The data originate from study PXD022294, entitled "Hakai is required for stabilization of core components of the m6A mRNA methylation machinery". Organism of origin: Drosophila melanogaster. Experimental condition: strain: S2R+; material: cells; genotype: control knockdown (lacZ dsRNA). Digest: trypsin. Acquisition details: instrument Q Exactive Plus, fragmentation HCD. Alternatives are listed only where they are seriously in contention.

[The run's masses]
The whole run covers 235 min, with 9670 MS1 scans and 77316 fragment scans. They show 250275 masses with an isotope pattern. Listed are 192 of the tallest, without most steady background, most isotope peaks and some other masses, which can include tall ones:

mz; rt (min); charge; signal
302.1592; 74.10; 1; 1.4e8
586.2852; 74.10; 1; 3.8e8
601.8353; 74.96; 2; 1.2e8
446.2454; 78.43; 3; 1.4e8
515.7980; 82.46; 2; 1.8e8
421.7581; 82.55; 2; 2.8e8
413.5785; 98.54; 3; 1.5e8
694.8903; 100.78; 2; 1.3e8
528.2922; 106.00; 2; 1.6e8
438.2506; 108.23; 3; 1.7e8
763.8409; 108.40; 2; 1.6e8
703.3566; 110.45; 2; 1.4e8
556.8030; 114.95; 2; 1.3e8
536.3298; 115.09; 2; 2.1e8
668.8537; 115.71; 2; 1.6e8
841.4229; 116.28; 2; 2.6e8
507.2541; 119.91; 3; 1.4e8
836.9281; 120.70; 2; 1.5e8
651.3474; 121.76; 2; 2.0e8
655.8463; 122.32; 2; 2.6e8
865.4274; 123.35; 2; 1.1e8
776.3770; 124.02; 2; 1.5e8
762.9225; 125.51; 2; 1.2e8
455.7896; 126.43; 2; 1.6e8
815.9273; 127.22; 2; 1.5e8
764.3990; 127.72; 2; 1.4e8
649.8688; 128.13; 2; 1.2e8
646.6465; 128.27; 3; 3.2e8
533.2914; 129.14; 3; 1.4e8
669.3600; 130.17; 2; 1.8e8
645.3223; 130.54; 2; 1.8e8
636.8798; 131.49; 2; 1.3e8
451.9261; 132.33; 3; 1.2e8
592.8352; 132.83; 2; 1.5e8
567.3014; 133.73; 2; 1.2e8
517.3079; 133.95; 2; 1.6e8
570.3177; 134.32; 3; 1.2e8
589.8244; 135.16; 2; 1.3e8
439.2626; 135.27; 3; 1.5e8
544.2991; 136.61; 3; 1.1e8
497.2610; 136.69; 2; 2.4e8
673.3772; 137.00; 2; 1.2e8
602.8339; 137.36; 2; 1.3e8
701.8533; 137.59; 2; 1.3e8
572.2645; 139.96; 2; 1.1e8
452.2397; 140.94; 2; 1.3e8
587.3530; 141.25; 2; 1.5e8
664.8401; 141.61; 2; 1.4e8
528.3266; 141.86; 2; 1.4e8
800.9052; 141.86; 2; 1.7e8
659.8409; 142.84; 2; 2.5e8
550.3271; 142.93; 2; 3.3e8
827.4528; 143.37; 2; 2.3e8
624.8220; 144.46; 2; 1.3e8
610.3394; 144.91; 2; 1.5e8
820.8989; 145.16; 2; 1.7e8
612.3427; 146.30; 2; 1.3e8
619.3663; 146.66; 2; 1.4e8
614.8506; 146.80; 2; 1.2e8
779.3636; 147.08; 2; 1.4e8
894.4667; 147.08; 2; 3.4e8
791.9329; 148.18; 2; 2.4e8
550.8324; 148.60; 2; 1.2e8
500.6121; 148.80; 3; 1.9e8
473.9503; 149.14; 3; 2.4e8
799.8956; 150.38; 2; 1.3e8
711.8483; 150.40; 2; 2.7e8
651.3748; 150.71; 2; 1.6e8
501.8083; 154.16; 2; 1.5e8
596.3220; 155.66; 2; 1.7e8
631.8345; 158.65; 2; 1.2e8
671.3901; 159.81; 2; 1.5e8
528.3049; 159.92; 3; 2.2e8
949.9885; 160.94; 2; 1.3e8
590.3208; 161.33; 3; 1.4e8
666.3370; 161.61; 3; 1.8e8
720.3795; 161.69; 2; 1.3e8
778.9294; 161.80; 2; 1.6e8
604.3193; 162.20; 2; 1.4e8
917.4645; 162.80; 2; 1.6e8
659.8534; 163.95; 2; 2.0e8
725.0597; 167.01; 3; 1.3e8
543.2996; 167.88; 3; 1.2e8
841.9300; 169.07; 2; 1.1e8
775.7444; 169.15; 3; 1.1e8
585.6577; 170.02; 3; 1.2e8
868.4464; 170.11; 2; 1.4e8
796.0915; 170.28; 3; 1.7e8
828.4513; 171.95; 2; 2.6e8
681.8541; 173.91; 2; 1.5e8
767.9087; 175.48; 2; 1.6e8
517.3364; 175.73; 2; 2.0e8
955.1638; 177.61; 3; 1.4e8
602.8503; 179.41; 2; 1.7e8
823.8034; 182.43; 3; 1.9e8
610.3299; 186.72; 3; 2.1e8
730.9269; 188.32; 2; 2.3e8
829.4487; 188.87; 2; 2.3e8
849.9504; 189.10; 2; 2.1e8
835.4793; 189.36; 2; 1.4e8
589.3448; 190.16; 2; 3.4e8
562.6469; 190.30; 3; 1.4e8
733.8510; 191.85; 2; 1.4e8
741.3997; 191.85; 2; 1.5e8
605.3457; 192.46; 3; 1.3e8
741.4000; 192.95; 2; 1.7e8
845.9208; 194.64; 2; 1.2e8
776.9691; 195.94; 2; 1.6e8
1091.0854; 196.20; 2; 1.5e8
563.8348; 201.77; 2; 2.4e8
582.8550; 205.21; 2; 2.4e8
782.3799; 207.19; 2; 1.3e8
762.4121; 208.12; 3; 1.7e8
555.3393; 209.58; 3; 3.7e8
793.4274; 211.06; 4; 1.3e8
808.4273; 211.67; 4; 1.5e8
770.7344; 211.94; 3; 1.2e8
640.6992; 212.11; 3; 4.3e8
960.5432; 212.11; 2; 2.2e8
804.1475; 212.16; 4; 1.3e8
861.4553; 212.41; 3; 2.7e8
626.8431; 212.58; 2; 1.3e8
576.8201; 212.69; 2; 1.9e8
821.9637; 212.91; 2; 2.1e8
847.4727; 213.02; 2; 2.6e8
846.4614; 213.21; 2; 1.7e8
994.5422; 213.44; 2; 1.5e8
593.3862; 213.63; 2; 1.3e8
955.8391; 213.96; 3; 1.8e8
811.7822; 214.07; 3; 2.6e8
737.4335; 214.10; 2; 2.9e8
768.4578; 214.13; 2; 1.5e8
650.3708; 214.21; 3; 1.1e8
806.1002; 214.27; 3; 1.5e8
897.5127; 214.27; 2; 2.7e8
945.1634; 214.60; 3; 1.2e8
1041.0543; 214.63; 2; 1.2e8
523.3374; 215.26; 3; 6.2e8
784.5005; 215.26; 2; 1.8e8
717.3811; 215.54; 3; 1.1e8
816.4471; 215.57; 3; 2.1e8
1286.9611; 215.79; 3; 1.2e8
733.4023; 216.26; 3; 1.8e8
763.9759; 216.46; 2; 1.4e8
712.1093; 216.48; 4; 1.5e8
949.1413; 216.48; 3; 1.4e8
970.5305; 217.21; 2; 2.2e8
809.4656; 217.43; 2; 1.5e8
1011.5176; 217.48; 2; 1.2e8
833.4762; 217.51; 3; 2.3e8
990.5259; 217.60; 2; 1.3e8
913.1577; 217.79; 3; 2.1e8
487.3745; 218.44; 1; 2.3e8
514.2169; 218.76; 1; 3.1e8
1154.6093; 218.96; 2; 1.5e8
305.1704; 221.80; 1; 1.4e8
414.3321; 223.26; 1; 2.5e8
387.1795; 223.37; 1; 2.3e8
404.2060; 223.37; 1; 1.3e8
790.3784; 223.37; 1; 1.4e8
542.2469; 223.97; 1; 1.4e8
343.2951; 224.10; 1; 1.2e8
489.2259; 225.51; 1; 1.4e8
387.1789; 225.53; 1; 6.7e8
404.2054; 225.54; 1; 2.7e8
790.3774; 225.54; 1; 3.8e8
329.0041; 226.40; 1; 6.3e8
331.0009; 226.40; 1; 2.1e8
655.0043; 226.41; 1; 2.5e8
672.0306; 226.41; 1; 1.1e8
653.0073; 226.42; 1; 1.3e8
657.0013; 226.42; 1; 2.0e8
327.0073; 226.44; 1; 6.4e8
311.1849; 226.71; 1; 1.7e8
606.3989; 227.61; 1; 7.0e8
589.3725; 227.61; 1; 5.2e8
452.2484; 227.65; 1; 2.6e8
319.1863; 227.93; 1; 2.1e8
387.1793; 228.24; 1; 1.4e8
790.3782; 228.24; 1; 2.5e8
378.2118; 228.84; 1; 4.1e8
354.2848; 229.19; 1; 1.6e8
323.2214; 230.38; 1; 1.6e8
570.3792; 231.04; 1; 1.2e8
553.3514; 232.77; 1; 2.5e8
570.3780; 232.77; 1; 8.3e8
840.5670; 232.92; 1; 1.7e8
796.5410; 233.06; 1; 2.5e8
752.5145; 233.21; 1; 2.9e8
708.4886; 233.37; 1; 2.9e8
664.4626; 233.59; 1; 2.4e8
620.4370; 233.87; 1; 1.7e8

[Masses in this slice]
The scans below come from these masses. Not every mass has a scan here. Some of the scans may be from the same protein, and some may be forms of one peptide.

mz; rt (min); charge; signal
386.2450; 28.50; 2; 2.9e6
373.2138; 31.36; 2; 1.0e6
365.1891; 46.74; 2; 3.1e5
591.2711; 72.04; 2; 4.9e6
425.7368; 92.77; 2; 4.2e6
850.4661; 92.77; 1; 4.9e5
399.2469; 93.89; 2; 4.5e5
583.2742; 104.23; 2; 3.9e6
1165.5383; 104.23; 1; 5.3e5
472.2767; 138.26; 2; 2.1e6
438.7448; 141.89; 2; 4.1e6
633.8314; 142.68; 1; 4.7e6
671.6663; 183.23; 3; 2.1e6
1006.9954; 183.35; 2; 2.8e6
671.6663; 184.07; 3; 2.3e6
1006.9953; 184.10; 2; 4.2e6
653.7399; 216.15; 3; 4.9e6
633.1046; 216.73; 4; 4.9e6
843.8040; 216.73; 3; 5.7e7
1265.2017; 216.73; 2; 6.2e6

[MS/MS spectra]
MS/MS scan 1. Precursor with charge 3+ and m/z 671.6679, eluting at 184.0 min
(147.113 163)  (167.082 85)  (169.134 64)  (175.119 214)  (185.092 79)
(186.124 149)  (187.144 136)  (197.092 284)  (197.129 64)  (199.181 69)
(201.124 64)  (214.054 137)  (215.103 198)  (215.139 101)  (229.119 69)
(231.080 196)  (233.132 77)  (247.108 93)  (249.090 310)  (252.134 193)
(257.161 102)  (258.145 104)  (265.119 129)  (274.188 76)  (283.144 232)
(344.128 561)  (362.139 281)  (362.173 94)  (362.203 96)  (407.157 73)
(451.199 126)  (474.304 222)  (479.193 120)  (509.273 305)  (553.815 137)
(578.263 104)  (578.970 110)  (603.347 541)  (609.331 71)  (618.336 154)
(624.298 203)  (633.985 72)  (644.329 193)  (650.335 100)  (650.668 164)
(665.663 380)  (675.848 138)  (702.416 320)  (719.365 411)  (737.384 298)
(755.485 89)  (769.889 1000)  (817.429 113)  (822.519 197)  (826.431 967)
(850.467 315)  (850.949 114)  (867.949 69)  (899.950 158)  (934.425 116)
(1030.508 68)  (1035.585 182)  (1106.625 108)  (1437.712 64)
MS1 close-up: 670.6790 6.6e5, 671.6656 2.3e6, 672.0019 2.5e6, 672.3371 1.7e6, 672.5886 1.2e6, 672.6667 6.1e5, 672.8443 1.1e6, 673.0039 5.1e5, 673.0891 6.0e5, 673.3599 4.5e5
What each peak is:
147.113,y1
186.124,int(GK)
187.144,int(LT-CO)
197.092,b2-H2O
197.129,int(LT-H2O)
201.124,int(LD-CO)
215.103,b2
215.139,int(LT)
229.119,int(LD)
231.080,int(TM[+15.9949]-H2O)
249.090,int(TM[+15.9949])
257.161,y2-H2O
258.145,y2-NH3
344.128,b3-H2O
362.139,b3
362.173,int(TM[+15.9949]L)
362.203,y3
509.273,y4
553.815,y10²⁺
609.331,y11-H2O²⁺
618.336,y11²⁺
624.298,y5
633.985,y17³⁺
650.335,p-CH4SO³⁺
650.668,p-CH4SO³⁺ M+1
665.663,p-H2O³⁺
675.848,y12²⁺
719.365,y13²⁺
737.384,y6
769.889,y14²⁺
817.429,y15-H2O²⁺
826.431,y15²⁺
850.467,y7
867.949,y16-CH4SO²⁺
899.950,y16²⁺
1035.585,y9
1106.625,y10
1437.712,y13
Call: [+42.0106]-ATM[+15.9949]LTSDEAGKLLDFSQK
Assignment confidence: 99%

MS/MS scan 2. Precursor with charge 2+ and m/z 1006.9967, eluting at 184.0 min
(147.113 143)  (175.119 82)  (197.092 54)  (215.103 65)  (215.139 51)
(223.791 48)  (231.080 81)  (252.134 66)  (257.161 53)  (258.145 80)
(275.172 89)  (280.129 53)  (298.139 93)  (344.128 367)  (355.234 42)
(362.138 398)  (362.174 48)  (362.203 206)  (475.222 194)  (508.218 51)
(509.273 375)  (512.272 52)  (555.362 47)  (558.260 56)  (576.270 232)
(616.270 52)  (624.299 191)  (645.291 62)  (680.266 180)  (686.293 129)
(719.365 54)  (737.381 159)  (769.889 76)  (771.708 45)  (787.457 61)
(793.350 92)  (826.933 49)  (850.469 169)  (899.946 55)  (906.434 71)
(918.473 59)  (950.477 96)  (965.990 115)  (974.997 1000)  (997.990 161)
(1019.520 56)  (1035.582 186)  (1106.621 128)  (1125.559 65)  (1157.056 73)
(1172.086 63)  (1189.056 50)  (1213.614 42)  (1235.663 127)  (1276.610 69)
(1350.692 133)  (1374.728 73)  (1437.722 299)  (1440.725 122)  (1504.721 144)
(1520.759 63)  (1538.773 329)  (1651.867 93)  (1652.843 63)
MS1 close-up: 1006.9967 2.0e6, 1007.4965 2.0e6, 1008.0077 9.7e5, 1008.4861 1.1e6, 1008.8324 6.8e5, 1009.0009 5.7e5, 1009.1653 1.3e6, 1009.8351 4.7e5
The same neutral mass as scan 1, in a different charge state and at about the same time. The peaks in common include that scan's y6, y7, y9, y10, y13, y13²⁺, y14²⁺ and y16²⁺.
What each peak is:
147.113,y1
197.092,b2-H2O
215.103,b2
215.139,int(LT)
257.161,y2-H2O
258.145,y2-NH3
275.172,y2
298.139,b3-CH4SO
344.128,b3-H2O
362.138,b3
362.174,int(TM[+15.9949]L)
362.203,y3
475.222,b4
509.273,y4
512.272,b5-CH4SO
558.260,b5-H2O
576.270,b5
624.299,y5
645.291,b6-H2O
719.365,y13²⁺
737.381,y6
769.889,y14²⁺
850.469,y7
899.946,y16²⁺
918.473,y17-CH4SO²⁺
950.477,y17²⁺
974.997,p-CH4SO²⁺
997.990,p-H2O²⁺
1035.582,y9
1106.621,y10
1235.663,y11
1276.610,b12
1350.692,y12
1437.722,y13
1440.725,b14-CH4SO
1504.721,b14
1520.759,y14-H2O
1538.773,y14
1651.867,y15
Call: [+42.0106]-ATM[+15.9949]LTSDEAGKLLDFSQK
Assignment confidence: 99%

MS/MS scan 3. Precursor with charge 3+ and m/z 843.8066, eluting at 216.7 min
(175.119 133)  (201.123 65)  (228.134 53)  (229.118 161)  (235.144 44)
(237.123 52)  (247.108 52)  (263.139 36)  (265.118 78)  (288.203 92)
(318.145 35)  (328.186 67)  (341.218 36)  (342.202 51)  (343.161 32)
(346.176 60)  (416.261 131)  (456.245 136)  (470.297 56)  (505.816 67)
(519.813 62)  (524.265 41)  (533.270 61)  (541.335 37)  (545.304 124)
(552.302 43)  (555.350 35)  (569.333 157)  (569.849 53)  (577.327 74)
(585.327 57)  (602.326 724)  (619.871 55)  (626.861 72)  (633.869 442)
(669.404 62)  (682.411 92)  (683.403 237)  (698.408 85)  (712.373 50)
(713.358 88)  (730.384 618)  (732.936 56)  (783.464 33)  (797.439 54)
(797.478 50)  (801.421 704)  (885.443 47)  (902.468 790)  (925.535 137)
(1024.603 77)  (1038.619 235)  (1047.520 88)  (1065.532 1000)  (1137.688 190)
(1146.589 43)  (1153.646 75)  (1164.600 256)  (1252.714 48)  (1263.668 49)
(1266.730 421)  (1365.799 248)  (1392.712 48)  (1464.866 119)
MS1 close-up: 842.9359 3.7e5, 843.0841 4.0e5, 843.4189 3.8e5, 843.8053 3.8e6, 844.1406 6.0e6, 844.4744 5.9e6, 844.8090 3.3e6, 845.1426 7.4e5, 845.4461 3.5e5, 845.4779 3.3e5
What each peak is:
175.119,y1
201.123,a2
228.134,int(IN)
229.118,b2
235.144,int(VY-CO)
237.123,int(YT-CO)
247.108,int(YT-H2O)
263.139,int(VY)
265.118,int(YT)
288.203,y2
328.186,int(VEV)
341.218,int(INL)
342.202,b3
343.161,int(DIN)
416.261,y3
456.245,b4
470.297,int(LLDK)
519.813,b9²⁺
524.265,y9-H2O²⁺
533.270,y9²⁺
541.335,a5
545.304,y4
552.302,b5-NH3
569.333,b5
602.326,y5
633.869,b11²⁺
682.411,b6
683.403,b12²⁺
712.373,y6-H2O
713.358,y6-NH3
730.384,y6
732.936,b13²⁺
797.439,b7
801.421,y7
885.443,y8-NH3
902.468,y8
925.535,b8
1038.619,b9
1047.520,y9-H2O
1065.532,y9
1137.688,b10
1146.589,y10-H2O
1164.600,y10
1263.668,y11
1266.730,b11
1365.799,b12
1392.712,y12
1464.866,b13
Call: LDINLLDKIVEVVYTAQGEQLR
Assignment confidence: 90%

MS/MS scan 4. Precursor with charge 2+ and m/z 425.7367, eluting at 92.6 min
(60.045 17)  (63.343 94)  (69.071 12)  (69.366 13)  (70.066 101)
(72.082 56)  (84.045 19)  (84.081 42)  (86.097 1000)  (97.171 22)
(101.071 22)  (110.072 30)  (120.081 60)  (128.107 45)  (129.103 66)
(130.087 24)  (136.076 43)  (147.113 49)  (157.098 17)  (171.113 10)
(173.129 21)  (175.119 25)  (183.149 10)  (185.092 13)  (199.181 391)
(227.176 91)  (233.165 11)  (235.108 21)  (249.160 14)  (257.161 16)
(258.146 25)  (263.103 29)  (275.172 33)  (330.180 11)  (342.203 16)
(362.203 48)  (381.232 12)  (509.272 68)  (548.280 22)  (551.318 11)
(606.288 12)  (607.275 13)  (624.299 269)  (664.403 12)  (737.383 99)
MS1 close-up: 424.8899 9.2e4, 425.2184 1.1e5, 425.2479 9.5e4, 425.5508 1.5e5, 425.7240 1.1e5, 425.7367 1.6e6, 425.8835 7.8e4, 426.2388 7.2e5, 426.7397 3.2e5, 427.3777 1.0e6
Against scan 2, this peptide measures about 1162.52 Da lighter. Shared peaks include that scan's y1, y2, y3, y4, y5 and y6. Shifted by that mass: that scan's b14 to 342.203 (b3 here).
What each peak is:
60.045,immonium S
84.045,immonium Q-NH3
84.081,immonium K-NH3
86.097,immonium L/I
101.071,immonium Q
120.081,immonium F
129.103,y1-H2O
130.087,y1-NH3
147.113,y1
199.181,a2
227.176,b2
235.108,int(FS)
257.161,y2-H2O
258.146,y2-NH3
263.103,int(DF)
275.172,y2
342.203,b3
362.203,y3
509.272,y4
606.288,y5-H2O
607.275,y5-NH3
624.299,y5
737.383,y6
Call: LLDFSQK
Assignment confidence: 99%

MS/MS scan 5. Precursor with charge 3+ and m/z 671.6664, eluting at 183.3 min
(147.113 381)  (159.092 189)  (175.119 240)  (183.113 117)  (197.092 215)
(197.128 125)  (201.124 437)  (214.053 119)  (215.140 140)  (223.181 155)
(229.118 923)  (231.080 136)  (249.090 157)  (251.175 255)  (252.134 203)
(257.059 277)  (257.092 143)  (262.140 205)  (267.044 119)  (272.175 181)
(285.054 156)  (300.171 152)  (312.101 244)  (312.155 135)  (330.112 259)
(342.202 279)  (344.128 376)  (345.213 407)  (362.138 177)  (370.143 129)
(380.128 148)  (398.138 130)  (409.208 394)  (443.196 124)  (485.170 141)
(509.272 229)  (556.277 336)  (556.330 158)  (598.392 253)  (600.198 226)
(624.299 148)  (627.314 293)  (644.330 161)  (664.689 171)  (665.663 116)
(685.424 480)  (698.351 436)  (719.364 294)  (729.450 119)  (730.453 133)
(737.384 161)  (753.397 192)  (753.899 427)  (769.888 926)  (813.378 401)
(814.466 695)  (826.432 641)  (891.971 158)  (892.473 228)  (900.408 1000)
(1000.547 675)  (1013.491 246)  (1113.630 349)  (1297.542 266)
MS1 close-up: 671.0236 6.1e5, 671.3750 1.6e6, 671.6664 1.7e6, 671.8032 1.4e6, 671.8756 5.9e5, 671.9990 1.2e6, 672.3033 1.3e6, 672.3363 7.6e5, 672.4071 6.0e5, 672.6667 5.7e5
The same neutral mass as scan 2, at another charge. Shared peaks include scan 2's b3, y1, y4, y5, y6, y13²⁺ and y14²⁺.
What each peak is:
147.113,y1
197.092,b2-H2O
342.202,int(LLD)
344.128,b3-H2O
362.138,b3
509.272,y4
624.299,y5
665.663,p-H2O³⁺
719.364,y13²⁺
737.384,y6
769.888,y14²⁺
826.432,y15²⁺
Call: [+42.0106]-ATM[+15.9949]LTSDEAGKLLDFSQK
Assignment confidence: 90%

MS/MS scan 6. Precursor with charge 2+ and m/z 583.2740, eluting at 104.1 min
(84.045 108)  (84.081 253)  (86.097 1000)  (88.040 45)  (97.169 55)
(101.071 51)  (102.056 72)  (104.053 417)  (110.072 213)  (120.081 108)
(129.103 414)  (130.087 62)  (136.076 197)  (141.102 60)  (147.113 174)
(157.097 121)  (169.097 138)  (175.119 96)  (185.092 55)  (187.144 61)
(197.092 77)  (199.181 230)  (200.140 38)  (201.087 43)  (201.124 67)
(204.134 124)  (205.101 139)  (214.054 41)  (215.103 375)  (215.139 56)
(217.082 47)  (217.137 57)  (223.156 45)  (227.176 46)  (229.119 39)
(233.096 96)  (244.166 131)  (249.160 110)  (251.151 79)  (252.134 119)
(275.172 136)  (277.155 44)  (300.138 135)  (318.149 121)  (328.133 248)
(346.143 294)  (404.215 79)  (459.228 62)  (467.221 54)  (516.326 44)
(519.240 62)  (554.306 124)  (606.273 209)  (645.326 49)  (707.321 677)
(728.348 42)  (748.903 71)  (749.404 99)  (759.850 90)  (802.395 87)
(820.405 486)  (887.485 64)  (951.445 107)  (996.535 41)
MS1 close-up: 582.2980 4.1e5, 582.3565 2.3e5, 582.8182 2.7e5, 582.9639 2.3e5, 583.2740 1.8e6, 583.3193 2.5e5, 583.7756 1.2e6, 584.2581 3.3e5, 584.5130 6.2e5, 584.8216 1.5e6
What each peak is:
84.045,immonium E-H2O
84.081,immonium K-NH3
86.097,immonium L/I
88.040,immonium D
102.056,immonium E
104.053,immonium M
129.103,y1-H2O
130.087,y1-NH3
147.113,y1
187.144,int(LT-CO)
197.092,b2-H2O
201.087,int(EA)
204.134,y2
205.101,int(TM-CO)
215.103,b2
215.139,int(LT)
233.096,int(TM)
275.172,y3
318.149,a3
328.133,b3-H2O
346.143,b3
404.215,y4
459.228,b4
467.221,y9-H2O²⁺
519.240,y5
606.273,y6
707.321,y7
802.395,y8-H2O
820.405,y8
951.445,y9
Call: [+42.0106]-ATMLTSDEAGK
Assignment confidence: 99%

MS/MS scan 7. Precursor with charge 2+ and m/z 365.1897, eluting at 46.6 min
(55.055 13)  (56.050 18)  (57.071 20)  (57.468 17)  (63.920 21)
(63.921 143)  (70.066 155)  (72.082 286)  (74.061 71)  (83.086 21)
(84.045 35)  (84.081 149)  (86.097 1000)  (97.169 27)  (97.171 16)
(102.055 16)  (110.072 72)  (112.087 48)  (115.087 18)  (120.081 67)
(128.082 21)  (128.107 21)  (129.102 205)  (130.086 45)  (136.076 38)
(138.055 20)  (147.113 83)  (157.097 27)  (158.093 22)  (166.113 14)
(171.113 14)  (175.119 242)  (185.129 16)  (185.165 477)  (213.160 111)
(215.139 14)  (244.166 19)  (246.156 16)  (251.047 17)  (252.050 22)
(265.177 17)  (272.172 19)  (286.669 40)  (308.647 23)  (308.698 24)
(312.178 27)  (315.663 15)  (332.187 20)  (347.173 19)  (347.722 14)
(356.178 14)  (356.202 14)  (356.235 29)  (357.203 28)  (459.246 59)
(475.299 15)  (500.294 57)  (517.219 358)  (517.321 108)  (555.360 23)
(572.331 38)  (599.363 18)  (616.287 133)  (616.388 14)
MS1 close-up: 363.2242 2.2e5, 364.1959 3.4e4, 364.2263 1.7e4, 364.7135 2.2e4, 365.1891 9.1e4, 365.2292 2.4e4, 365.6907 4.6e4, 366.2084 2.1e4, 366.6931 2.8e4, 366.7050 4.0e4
What each peak is: no assignments
Call: no confident match

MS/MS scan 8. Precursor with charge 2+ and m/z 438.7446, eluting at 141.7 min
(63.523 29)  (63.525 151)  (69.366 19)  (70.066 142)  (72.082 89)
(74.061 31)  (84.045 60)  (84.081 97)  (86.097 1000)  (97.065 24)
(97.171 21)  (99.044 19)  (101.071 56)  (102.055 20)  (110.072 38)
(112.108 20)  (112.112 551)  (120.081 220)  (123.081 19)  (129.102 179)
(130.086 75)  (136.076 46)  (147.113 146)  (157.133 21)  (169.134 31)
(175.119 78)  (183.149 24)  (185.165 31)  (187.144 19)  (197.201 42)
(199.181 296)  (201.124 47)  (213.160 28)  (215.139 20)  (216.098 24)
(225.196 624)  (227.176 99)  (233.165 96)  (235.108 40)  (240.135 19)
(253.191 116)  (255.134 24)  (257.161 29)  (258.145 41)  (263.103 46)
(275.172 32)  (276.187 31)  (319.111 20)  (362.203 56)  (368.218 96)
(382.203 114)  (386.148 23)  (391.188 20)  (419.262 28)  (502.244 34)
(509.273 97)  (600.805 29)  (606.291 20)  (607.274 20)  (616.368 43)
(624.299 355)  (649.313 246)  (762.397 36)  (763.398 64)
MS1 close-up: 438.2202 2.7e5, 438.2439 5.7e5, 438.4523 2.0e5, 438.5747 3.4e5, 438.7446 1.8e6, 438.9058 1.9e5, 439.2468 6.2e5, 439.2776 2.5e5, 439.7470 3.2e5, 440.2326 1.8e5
What each peak is: no assignments
Call: no reliable match

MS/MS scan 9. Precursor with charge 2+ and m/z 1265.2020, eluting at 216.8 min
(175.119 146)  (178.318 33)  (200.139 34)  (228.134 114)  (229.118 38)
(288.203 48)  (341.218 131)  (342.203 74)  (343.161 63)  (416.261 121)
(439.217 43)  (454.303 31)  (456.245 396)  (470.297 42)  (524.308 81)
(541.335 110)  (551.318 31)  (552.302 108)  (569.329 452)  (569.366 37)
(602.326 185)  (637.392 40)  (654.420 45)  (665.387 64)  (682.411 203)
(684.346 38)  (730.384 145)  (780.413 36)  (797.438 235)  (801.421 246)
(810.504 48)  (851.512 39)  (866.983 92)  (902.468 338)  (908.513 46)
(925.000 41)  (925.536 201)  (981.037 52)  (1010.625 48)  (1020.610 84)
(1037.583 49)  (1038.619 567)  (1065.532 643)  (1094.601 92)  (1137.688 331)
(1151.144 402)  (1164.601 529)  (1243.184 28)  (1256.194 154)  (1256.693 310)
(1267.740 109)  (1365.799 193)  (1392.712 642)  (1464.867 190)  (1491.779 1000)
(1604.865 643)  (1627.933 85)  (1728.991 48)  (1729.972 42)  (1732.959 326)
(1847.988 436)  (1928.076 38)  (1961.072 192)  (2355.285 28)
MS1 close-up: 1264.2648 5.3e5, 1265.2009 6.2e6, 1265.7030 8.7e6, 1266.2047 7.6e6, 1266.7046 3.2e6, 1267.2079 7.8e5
The same neutral mass as scan 3, at another charge and at about the same time. Recurring here: scan 3's y3, y5, y6, y7, y8, y9, y10 and y12.
What each peak is:
175.119,y1
200.139,int(IN-CO)
228.134,int(IN)
229.118,b2
288.203,y2
341.218,int(INL)
342.203,b3
343.161,int(DIN)
416.261,y3
439.217,b4-NH3
454.303,int(INLL)
456.245,b4
470.297,int(LLDK)
541.335,a5
551.318,b5-H2O
552.302,b5-NH3
569.329,b5
602.326,y5
654.420,a6
665.387,b6-NH3
682.411,b6
730.384,y6
780.413,b7-NH3
797.438,b7
801.421,y7
866.983,y15²⁺
902.468,y8
908.513,b8-NH3
925.536,b8
981.037,y17²⁺
1010.625,a9
1020.610,b9-H2O
1037.583,y18²⁺
1038.619,b9
1065.532,y9
1094.601,y19²⁺
1137.688,b10
1151.144,y20²⁺
1164.601,y10
1256.194,p-H2O²⁺
1256.693,p-NH3²⁺
1365.799,b12
1392.712,y12
1464.867,b13
1491.779,y13
1604.865,y14
1627.933,b14
1728.991,b15
1732.959,y15
1847.988,y16
1928.076,b17
1961.072,y17
2355.285,b21
Call: LDINLLDKIVEVVYTAQGEQLR
Assignment confidence: 99%

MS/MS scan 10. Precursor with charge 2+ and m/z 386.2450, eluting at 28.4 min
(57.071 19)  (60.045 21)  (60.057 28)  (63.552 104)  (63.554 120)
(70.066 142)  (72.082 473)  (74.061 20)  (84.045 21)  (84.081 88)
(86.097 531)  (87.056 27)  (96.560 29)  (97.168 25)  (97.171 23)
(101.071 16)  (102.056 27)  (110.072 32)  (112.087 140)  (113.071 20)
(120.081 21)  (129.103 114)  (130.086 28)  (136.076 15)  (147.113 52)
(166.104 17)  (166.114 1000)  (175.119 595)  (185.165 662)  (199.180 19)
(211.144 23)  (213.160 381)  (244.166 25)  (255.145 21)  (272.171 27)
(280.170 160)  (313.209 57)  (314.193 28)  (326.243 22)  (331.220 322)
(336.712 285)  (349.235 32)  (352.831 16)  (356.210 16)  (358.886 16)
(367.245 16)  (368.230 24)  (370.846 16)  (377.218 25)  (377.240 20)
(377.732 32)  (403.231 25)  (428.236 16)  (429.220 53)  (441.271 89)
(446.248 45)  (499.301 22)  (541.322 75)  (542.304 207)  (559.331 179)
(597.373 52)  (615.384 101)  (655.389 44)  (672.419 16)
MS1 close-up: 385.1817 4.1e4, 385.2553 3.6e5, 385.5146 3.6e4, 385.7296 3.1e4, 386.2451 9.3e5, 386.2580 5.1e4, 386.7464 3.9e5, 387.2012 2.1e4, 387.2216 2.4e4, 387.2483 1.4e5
What each peak is: no assignments
Call: no reliable match

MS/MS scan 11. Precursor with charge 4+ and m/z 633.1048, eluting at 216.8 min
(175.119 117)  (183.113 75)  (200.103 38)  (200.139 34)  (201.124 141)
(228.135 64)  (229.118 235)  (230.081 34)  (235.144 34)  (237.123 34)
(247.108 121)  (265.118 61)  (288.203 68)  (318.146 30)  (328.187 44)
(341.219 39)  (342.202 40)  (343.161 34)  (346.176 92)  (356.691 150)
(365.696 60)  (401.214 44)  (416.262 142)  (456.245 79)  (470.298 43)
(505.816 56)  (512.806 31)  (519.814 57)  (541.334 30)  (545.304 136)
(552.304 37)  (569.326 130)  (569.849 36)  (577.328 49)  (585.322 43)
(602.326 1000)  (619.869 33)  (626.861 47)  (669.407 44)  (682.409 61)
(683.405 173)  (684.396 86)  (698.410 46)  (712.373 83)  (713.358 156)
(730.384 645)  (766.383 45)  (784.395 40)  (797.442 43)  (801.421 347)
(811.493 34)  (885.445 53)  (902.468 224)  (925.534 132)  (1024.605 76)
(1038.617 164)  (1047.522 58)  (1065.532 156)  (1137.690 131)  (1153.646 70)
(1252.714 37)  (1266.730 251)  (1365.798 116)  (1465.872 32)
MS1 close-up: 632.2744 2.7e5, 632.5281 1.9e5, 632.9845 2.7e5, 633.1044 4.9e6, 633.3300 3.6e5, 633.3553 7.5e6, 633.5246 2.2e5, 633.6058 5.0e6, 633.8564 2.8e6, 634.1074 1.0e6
Same neutral mass as scan 9, in a different charge state and at about the same time. Shared peaks include scan 9's y1, y2, y3, y5, y6, y7, y8 and y9.
What each peak is:
175.119,y1
200.103,int(AQ)
200.139,int(IN-CO)
201.124,a2
228.135,int(IN)
229.118,b2
237.123,int(YT-CO)
247.108,int(YT-H2O)
265.118,int(YT)
288.203,y2
328.187,int(VEV)
341.219,int(INL)
342.202,b3
343.161,int(DIN)
356.691,y6-H2O²⁺
365.696,y6²⁺
401.214,y7²⁺
416.262,y3
456.245,b4
470.298,int(LLDK)
519.814,b9²⁺
541.334,a5
545.304,y4
552.304,b5-NH3
569.326,b5
602.326,y5
682.409,b6
683.405,b12²⁺
712.373,y6-H2O
713.358,y6-NH3
730.384,y6
784.395,y7-NH3
797.442,b7
801.421,y7
885.445,y8-NH3
902.468,y8
925.534,b8
1038.617,b9
1047.522,y9-H2O
1065.532,y9
1137.690,b10
1266.730,b11
1365.798,b12
Call: LDINLLDKIVEVVYTAQGEQLR
Assignment confidence: 99%

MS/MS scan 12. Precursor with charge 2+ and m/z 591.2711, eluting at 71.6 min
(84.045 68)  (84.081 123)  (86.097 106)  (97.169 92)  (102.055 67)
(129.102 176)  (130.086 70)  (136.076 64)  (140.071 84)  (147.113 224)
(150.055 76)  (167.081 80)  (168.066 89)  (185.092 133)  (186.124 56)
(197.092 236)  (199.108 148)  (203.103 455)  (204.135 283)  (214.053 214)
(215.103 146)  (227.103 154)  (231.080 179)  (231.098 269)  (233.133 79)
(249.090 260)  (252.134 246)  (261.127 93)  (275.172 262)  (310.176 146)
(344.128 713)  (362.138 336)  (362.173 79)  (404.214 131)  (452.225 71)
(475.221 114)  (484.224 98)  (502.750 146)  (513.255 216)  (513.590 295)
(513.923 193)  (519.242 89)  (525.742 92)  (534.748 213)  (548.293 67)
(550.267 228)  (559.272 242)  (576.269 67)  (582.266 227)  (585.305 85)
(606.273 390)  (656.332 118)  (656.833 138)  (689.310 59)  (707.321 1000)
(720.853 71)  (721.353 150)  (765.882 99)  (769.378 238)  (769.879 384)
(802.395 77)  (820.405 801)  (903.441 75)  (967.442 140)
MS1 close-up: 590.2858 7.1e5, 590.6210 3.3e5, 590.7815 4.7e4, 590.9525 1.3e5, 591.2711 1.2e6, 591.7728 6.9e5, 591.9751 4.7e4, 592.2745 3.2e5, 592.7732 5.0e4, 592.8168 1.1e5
Relative to scan 6, the neutral mass is about 15.99 Da heavier. The peaks in common include that scan's y1, y2, y3, y4, y5, y6, y7 and y8. Shifted by that mass: that scan's b3 to 362.138, b4 to 475.221, y9 to 967.442.
What each peak is:
84.045,immonium E-H2O
84.081,immonium K-NH3
86.097,immonium L/I
102.055,immonium E
129.102,y1-H2O
130.086,y1-NH3
147.113,y1
186.124,y2-H2O
197.092,b2-H2O
204.135,y2
215.103,b2
231.080,int(TM[+15.9949]-H2O)
233.133,int(M[+15.9949]L-CO)
249.090,int(TM[+15.9949])
261.127,int(M[+15.9949]L)
275.172,y3
344.128,b3-H2O
362.138,b3
362.173,int(TM[+15.9949]L)
404.214,y4
452.225,y9-CH4SO²⁺
475.221,b4
484.224,y9²⁺
502.750,y10-CH4SO²⁺
519.242,y5
525.742,y10-H2O²⁺
534.748,y10²⁺
559.272,p-CH4SO²⁺
576.269,b5
582.266,p-H2O²⁺
606.273,y6
689.310,y7-H2O
707.321,y7
802.395,y8-H2O
820.405,y8
903.441,y9-CH4SO
967.442,y9
Call: [+42.0106]-ATM[+15.9949]LTSDEAGK
Assignment confidence: 99%

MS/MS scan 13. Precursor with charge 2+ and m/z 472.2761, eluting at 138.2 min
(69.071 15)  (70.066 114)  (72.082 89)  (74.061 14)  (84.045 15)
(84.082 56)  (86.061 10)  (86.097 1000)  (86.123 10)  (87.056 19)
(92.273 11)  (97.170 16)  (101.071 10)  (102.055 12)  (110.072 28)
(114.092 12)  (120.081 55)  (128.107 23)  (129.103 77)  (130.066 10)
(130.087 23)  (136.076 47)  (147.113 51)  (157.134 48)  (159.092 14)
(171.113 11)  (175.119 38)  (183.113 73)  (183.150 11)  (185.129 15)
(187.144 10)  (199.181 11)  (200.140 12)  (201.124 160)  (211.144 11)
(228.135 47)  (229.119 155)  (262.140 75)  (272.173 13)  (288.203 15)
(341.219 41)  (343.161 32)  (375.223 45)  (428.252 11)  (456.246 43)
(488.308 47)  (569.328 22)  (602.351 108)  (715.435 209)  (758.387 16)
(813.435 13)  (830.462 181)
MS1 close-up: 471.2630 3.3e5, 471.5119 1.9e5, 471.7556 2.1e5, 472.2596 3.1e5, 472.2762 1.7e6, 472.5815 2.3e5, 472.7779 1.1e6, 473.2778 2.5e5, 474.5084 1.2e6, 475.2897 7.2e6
Relative to scan 9, this peptide measures about 1585.85 Da lighter. The peaks in common include that scan's b2, b4 and b5. Moved by the same mass: that scan's y15 to 147.113 (y1 here), y16 to 262.140 (y2 here), y17 to 375.223 (y3 here).
What each peak is:
84.082,immonium K-NH3
86.097,immonium L/I
87.056,immonium N
129.103,y1-H2O
130.087,y1-NH3
147.113,y1
200.140,int(IN-CO)
201.124,a2
228.135,int(IN)
229.119,b2
262.140,y2
341.219,int(INL)
343.161,int(DIN)
375.223,y3
428.252,a4
456.246,b4
488.308,y4
569.328,b5
602.351,y5
715.435,y6
813.435,y7-NH3
830.462,y7
Call: LDINLLDK
Assignment confidence: 99%

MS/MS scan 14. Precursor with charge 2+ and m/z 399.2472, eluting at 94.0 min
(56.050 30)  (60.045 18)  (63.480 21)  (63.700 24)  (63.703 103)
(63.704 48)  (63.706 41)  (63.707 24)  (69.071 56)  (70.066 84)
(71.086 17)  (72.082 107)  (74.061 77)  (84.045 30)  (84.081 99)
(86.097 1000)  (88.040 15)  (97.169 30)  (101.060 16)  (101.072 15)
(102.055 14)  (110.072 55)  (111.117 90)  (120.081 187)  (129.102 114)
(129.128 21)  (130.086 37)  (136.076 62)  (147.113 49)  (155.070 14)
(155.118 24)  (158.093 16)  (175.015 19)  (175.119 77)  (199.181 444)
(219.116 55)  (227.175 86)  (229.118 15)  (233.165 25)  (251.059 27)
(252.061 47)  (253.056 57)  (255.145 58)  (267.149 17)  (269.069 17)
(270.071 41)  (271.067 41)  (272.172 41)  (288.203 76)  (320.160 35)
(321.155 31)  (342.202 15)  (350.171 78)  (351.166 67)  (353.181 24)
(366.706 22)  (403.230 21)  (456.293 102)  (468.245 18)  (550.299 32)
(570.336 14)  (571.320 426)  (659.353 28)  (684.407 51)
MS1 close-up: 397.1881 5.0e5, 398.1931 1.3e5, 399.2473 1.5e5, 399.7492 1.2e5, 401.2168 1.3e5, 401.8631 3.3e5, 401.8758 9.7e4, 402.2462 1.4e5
What each peak is:
70.066,immonium P
86.097,immonium L/I
88.040,immonium D
158.093,y1-NH3
175.119,y1
199.181,a2
227.175,b2
229.118,int(LD)
255.145,y2-NH3
272.172,y2
342.202,b3
456.293,y4
571.320,y5
684.407,y6
Call: LLDALPR
Assignment confidence: 98%

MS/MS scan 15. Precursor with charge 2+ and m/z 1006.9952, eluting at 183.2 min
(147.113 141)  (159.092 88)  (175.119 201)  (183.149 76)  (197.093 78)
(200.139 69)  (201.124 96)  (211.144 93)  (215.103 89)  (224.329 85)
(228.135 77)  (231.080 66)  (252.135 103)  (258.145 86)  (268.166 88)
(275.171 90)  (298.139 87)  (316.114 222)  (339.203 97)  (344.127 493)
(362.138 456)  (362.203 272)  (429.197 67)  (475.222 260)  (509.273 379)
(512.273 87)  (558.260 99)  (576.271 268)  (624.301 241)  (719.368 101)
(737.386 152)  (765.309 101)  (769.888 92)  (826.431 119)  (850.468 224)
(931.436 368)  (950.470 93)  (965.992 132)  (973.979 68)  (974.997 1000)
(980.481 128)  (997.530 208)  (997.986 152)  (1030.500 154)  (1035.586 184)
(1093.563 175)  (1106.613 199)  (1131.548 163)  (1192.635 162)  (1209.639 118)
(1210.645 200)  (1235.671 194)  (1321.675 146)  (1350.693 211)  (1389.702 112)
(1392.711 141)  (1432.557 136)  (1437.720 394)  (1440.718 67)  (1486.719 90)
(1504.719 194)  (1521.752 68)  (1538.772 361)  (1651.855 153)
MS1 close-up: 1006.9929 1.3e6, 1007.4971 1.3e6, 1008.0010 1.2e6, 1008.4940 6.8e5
The same neutral mass as scan 5, at another charge and at about the same time. Shared peaks include that scan's b3, y1, y4, y5, y6, y13²⁺, y14²⁺ and y15²⁺.
What each peak is:
147.113,y1
197.093,b2-H2O
215.103,b2
258.145,y2-NH3
275.171,y2
298.139,b3-CH4SO
316.114,int(DEA)
344.127,b3-H2O
362.138,b3
362.203,y3
475.222,b4
509.273,y4
512.273,b5-CH4SO
558.260,b5-H2O
576.271,b5
624.301,y5
719.368,y13²⁺
737.386,y6
769.888,y14²⁺
826.431,y15²⁺
850.468,y7
950.470,y17²⁺
974.997,p-CH4SO²⁺
997.986,p-H2O²⁺
1035.586,y9
1106.613,y10
1235.671,y11
1350.693,y12
1389.702,b13
1437.720,y13
1440.718,b14-CH4SO
1486.719,b14-H2O
1504.719,b14
1521.752,y14-NH3
1538.772,y14
1651.855,y15
Call: [+42.0106]-ATM[+15.9949]LTSDEAGKLLDFSQK
Assignment confidence: 99%

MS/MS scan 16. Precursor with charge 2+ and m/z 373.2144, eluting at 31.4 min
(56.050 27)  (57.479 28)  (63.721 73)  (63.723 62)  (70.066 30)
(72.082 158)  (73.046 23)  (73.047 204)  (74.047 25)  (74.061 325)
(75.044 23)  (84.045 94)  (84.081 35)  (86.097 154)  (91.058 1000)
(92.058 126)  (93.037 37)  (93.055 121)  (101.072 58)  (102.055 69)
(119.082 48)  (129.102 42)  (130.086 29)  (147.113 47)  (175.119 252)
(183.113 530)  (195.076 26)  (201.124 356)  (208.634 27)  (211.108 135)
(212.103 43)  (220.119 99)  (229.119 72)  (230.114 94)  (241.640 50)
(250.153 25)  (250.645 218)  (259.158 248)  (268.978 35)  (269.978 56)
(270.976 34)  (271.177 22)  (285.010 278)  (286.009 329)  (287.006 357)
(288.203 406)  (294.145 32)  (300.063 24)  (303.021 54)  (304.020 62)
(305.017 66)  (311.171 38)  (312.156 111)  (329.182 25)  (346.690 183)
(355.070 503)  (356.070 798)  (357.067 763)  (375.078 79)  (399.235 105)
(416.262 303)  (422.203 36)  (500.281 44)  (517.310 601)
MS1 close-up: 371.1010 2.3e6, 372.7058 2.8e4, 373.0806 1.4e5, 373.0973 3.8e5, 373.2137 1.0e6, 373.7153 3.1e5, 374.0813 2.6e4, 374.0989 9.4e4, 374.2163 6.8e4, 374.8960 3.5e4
What each peak is:
84.045,immonium E-H2O
86.097,immonium L/I
102.055,immonium E
175.119,y1
183.113,b2-H2O
201.124,b2
208.634,y4²⁺
271.177,y2-NH3
288.203,y2
312.156,b3-H2O
399.235,y4-NH3
416.262,y4
Call: SIEAGLR
Assignment confidence: 45%

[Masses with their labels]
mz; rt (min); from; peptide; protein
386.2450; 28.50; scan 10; unlabelled; -
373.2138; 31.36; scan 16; SIEAGLR (only a guess); GH11784p (Q9VEB6), if the peptide is right
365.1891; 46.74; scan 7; unlabelled; -
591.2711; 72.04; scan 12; [+42.0106]-ATM[+15.9949]LTSDEAGK; emb
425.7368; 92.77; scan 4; LLDFSQK; emb
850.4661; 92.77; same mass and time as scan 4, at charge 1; LLDFSQK; emb
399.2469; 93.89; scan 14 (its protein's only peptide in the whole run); LLDALPR; atk (rests on one peptide)
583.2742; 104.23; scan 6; [+42.0106]-ATMLTSDEAGK; emb
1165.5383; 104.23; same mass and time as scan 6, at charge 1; [+42.0106]-ATMLTSDEAGK; emb
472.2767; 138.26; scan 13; LDINLLDK; emb
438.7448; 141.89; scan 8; unlabelled; -
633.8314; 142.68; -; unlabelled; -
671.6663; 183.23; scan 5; [+42.0106]-ATM[+15.9949]LTSDEAGKLLDFSQK; emb
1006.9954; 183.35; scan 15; [+42.0106]-ATM[+15.9949]LTSDEAGKLLDFSQK; emb
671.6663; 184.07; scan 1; [+42.0106]-ATM[+15.9949]LTSDEAGKLLDFSQK; emb
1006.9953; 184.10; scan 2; [+42.0106]-ATM[+15.9949]LTSDEAGKLLDFSQK; emb
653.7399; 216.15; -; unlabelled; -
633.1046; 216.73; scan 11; LDINLLDKIVEVVYTAQGEQLR; emb
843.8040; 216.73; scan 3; LDINLLDKIVEVVYTAQGEQLR; emb
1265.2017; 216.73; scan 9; LDINLLDKIVEVVYTAQGEQLR; emb

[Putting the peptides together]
- Scans 1, 2, 3, 4, 5, 6, 9, 11, 12, 13 and 15: 5 peptides of Exportin-1 (emb, Q9TVM2). These scans cover residues 2-41 of its 1063 residues.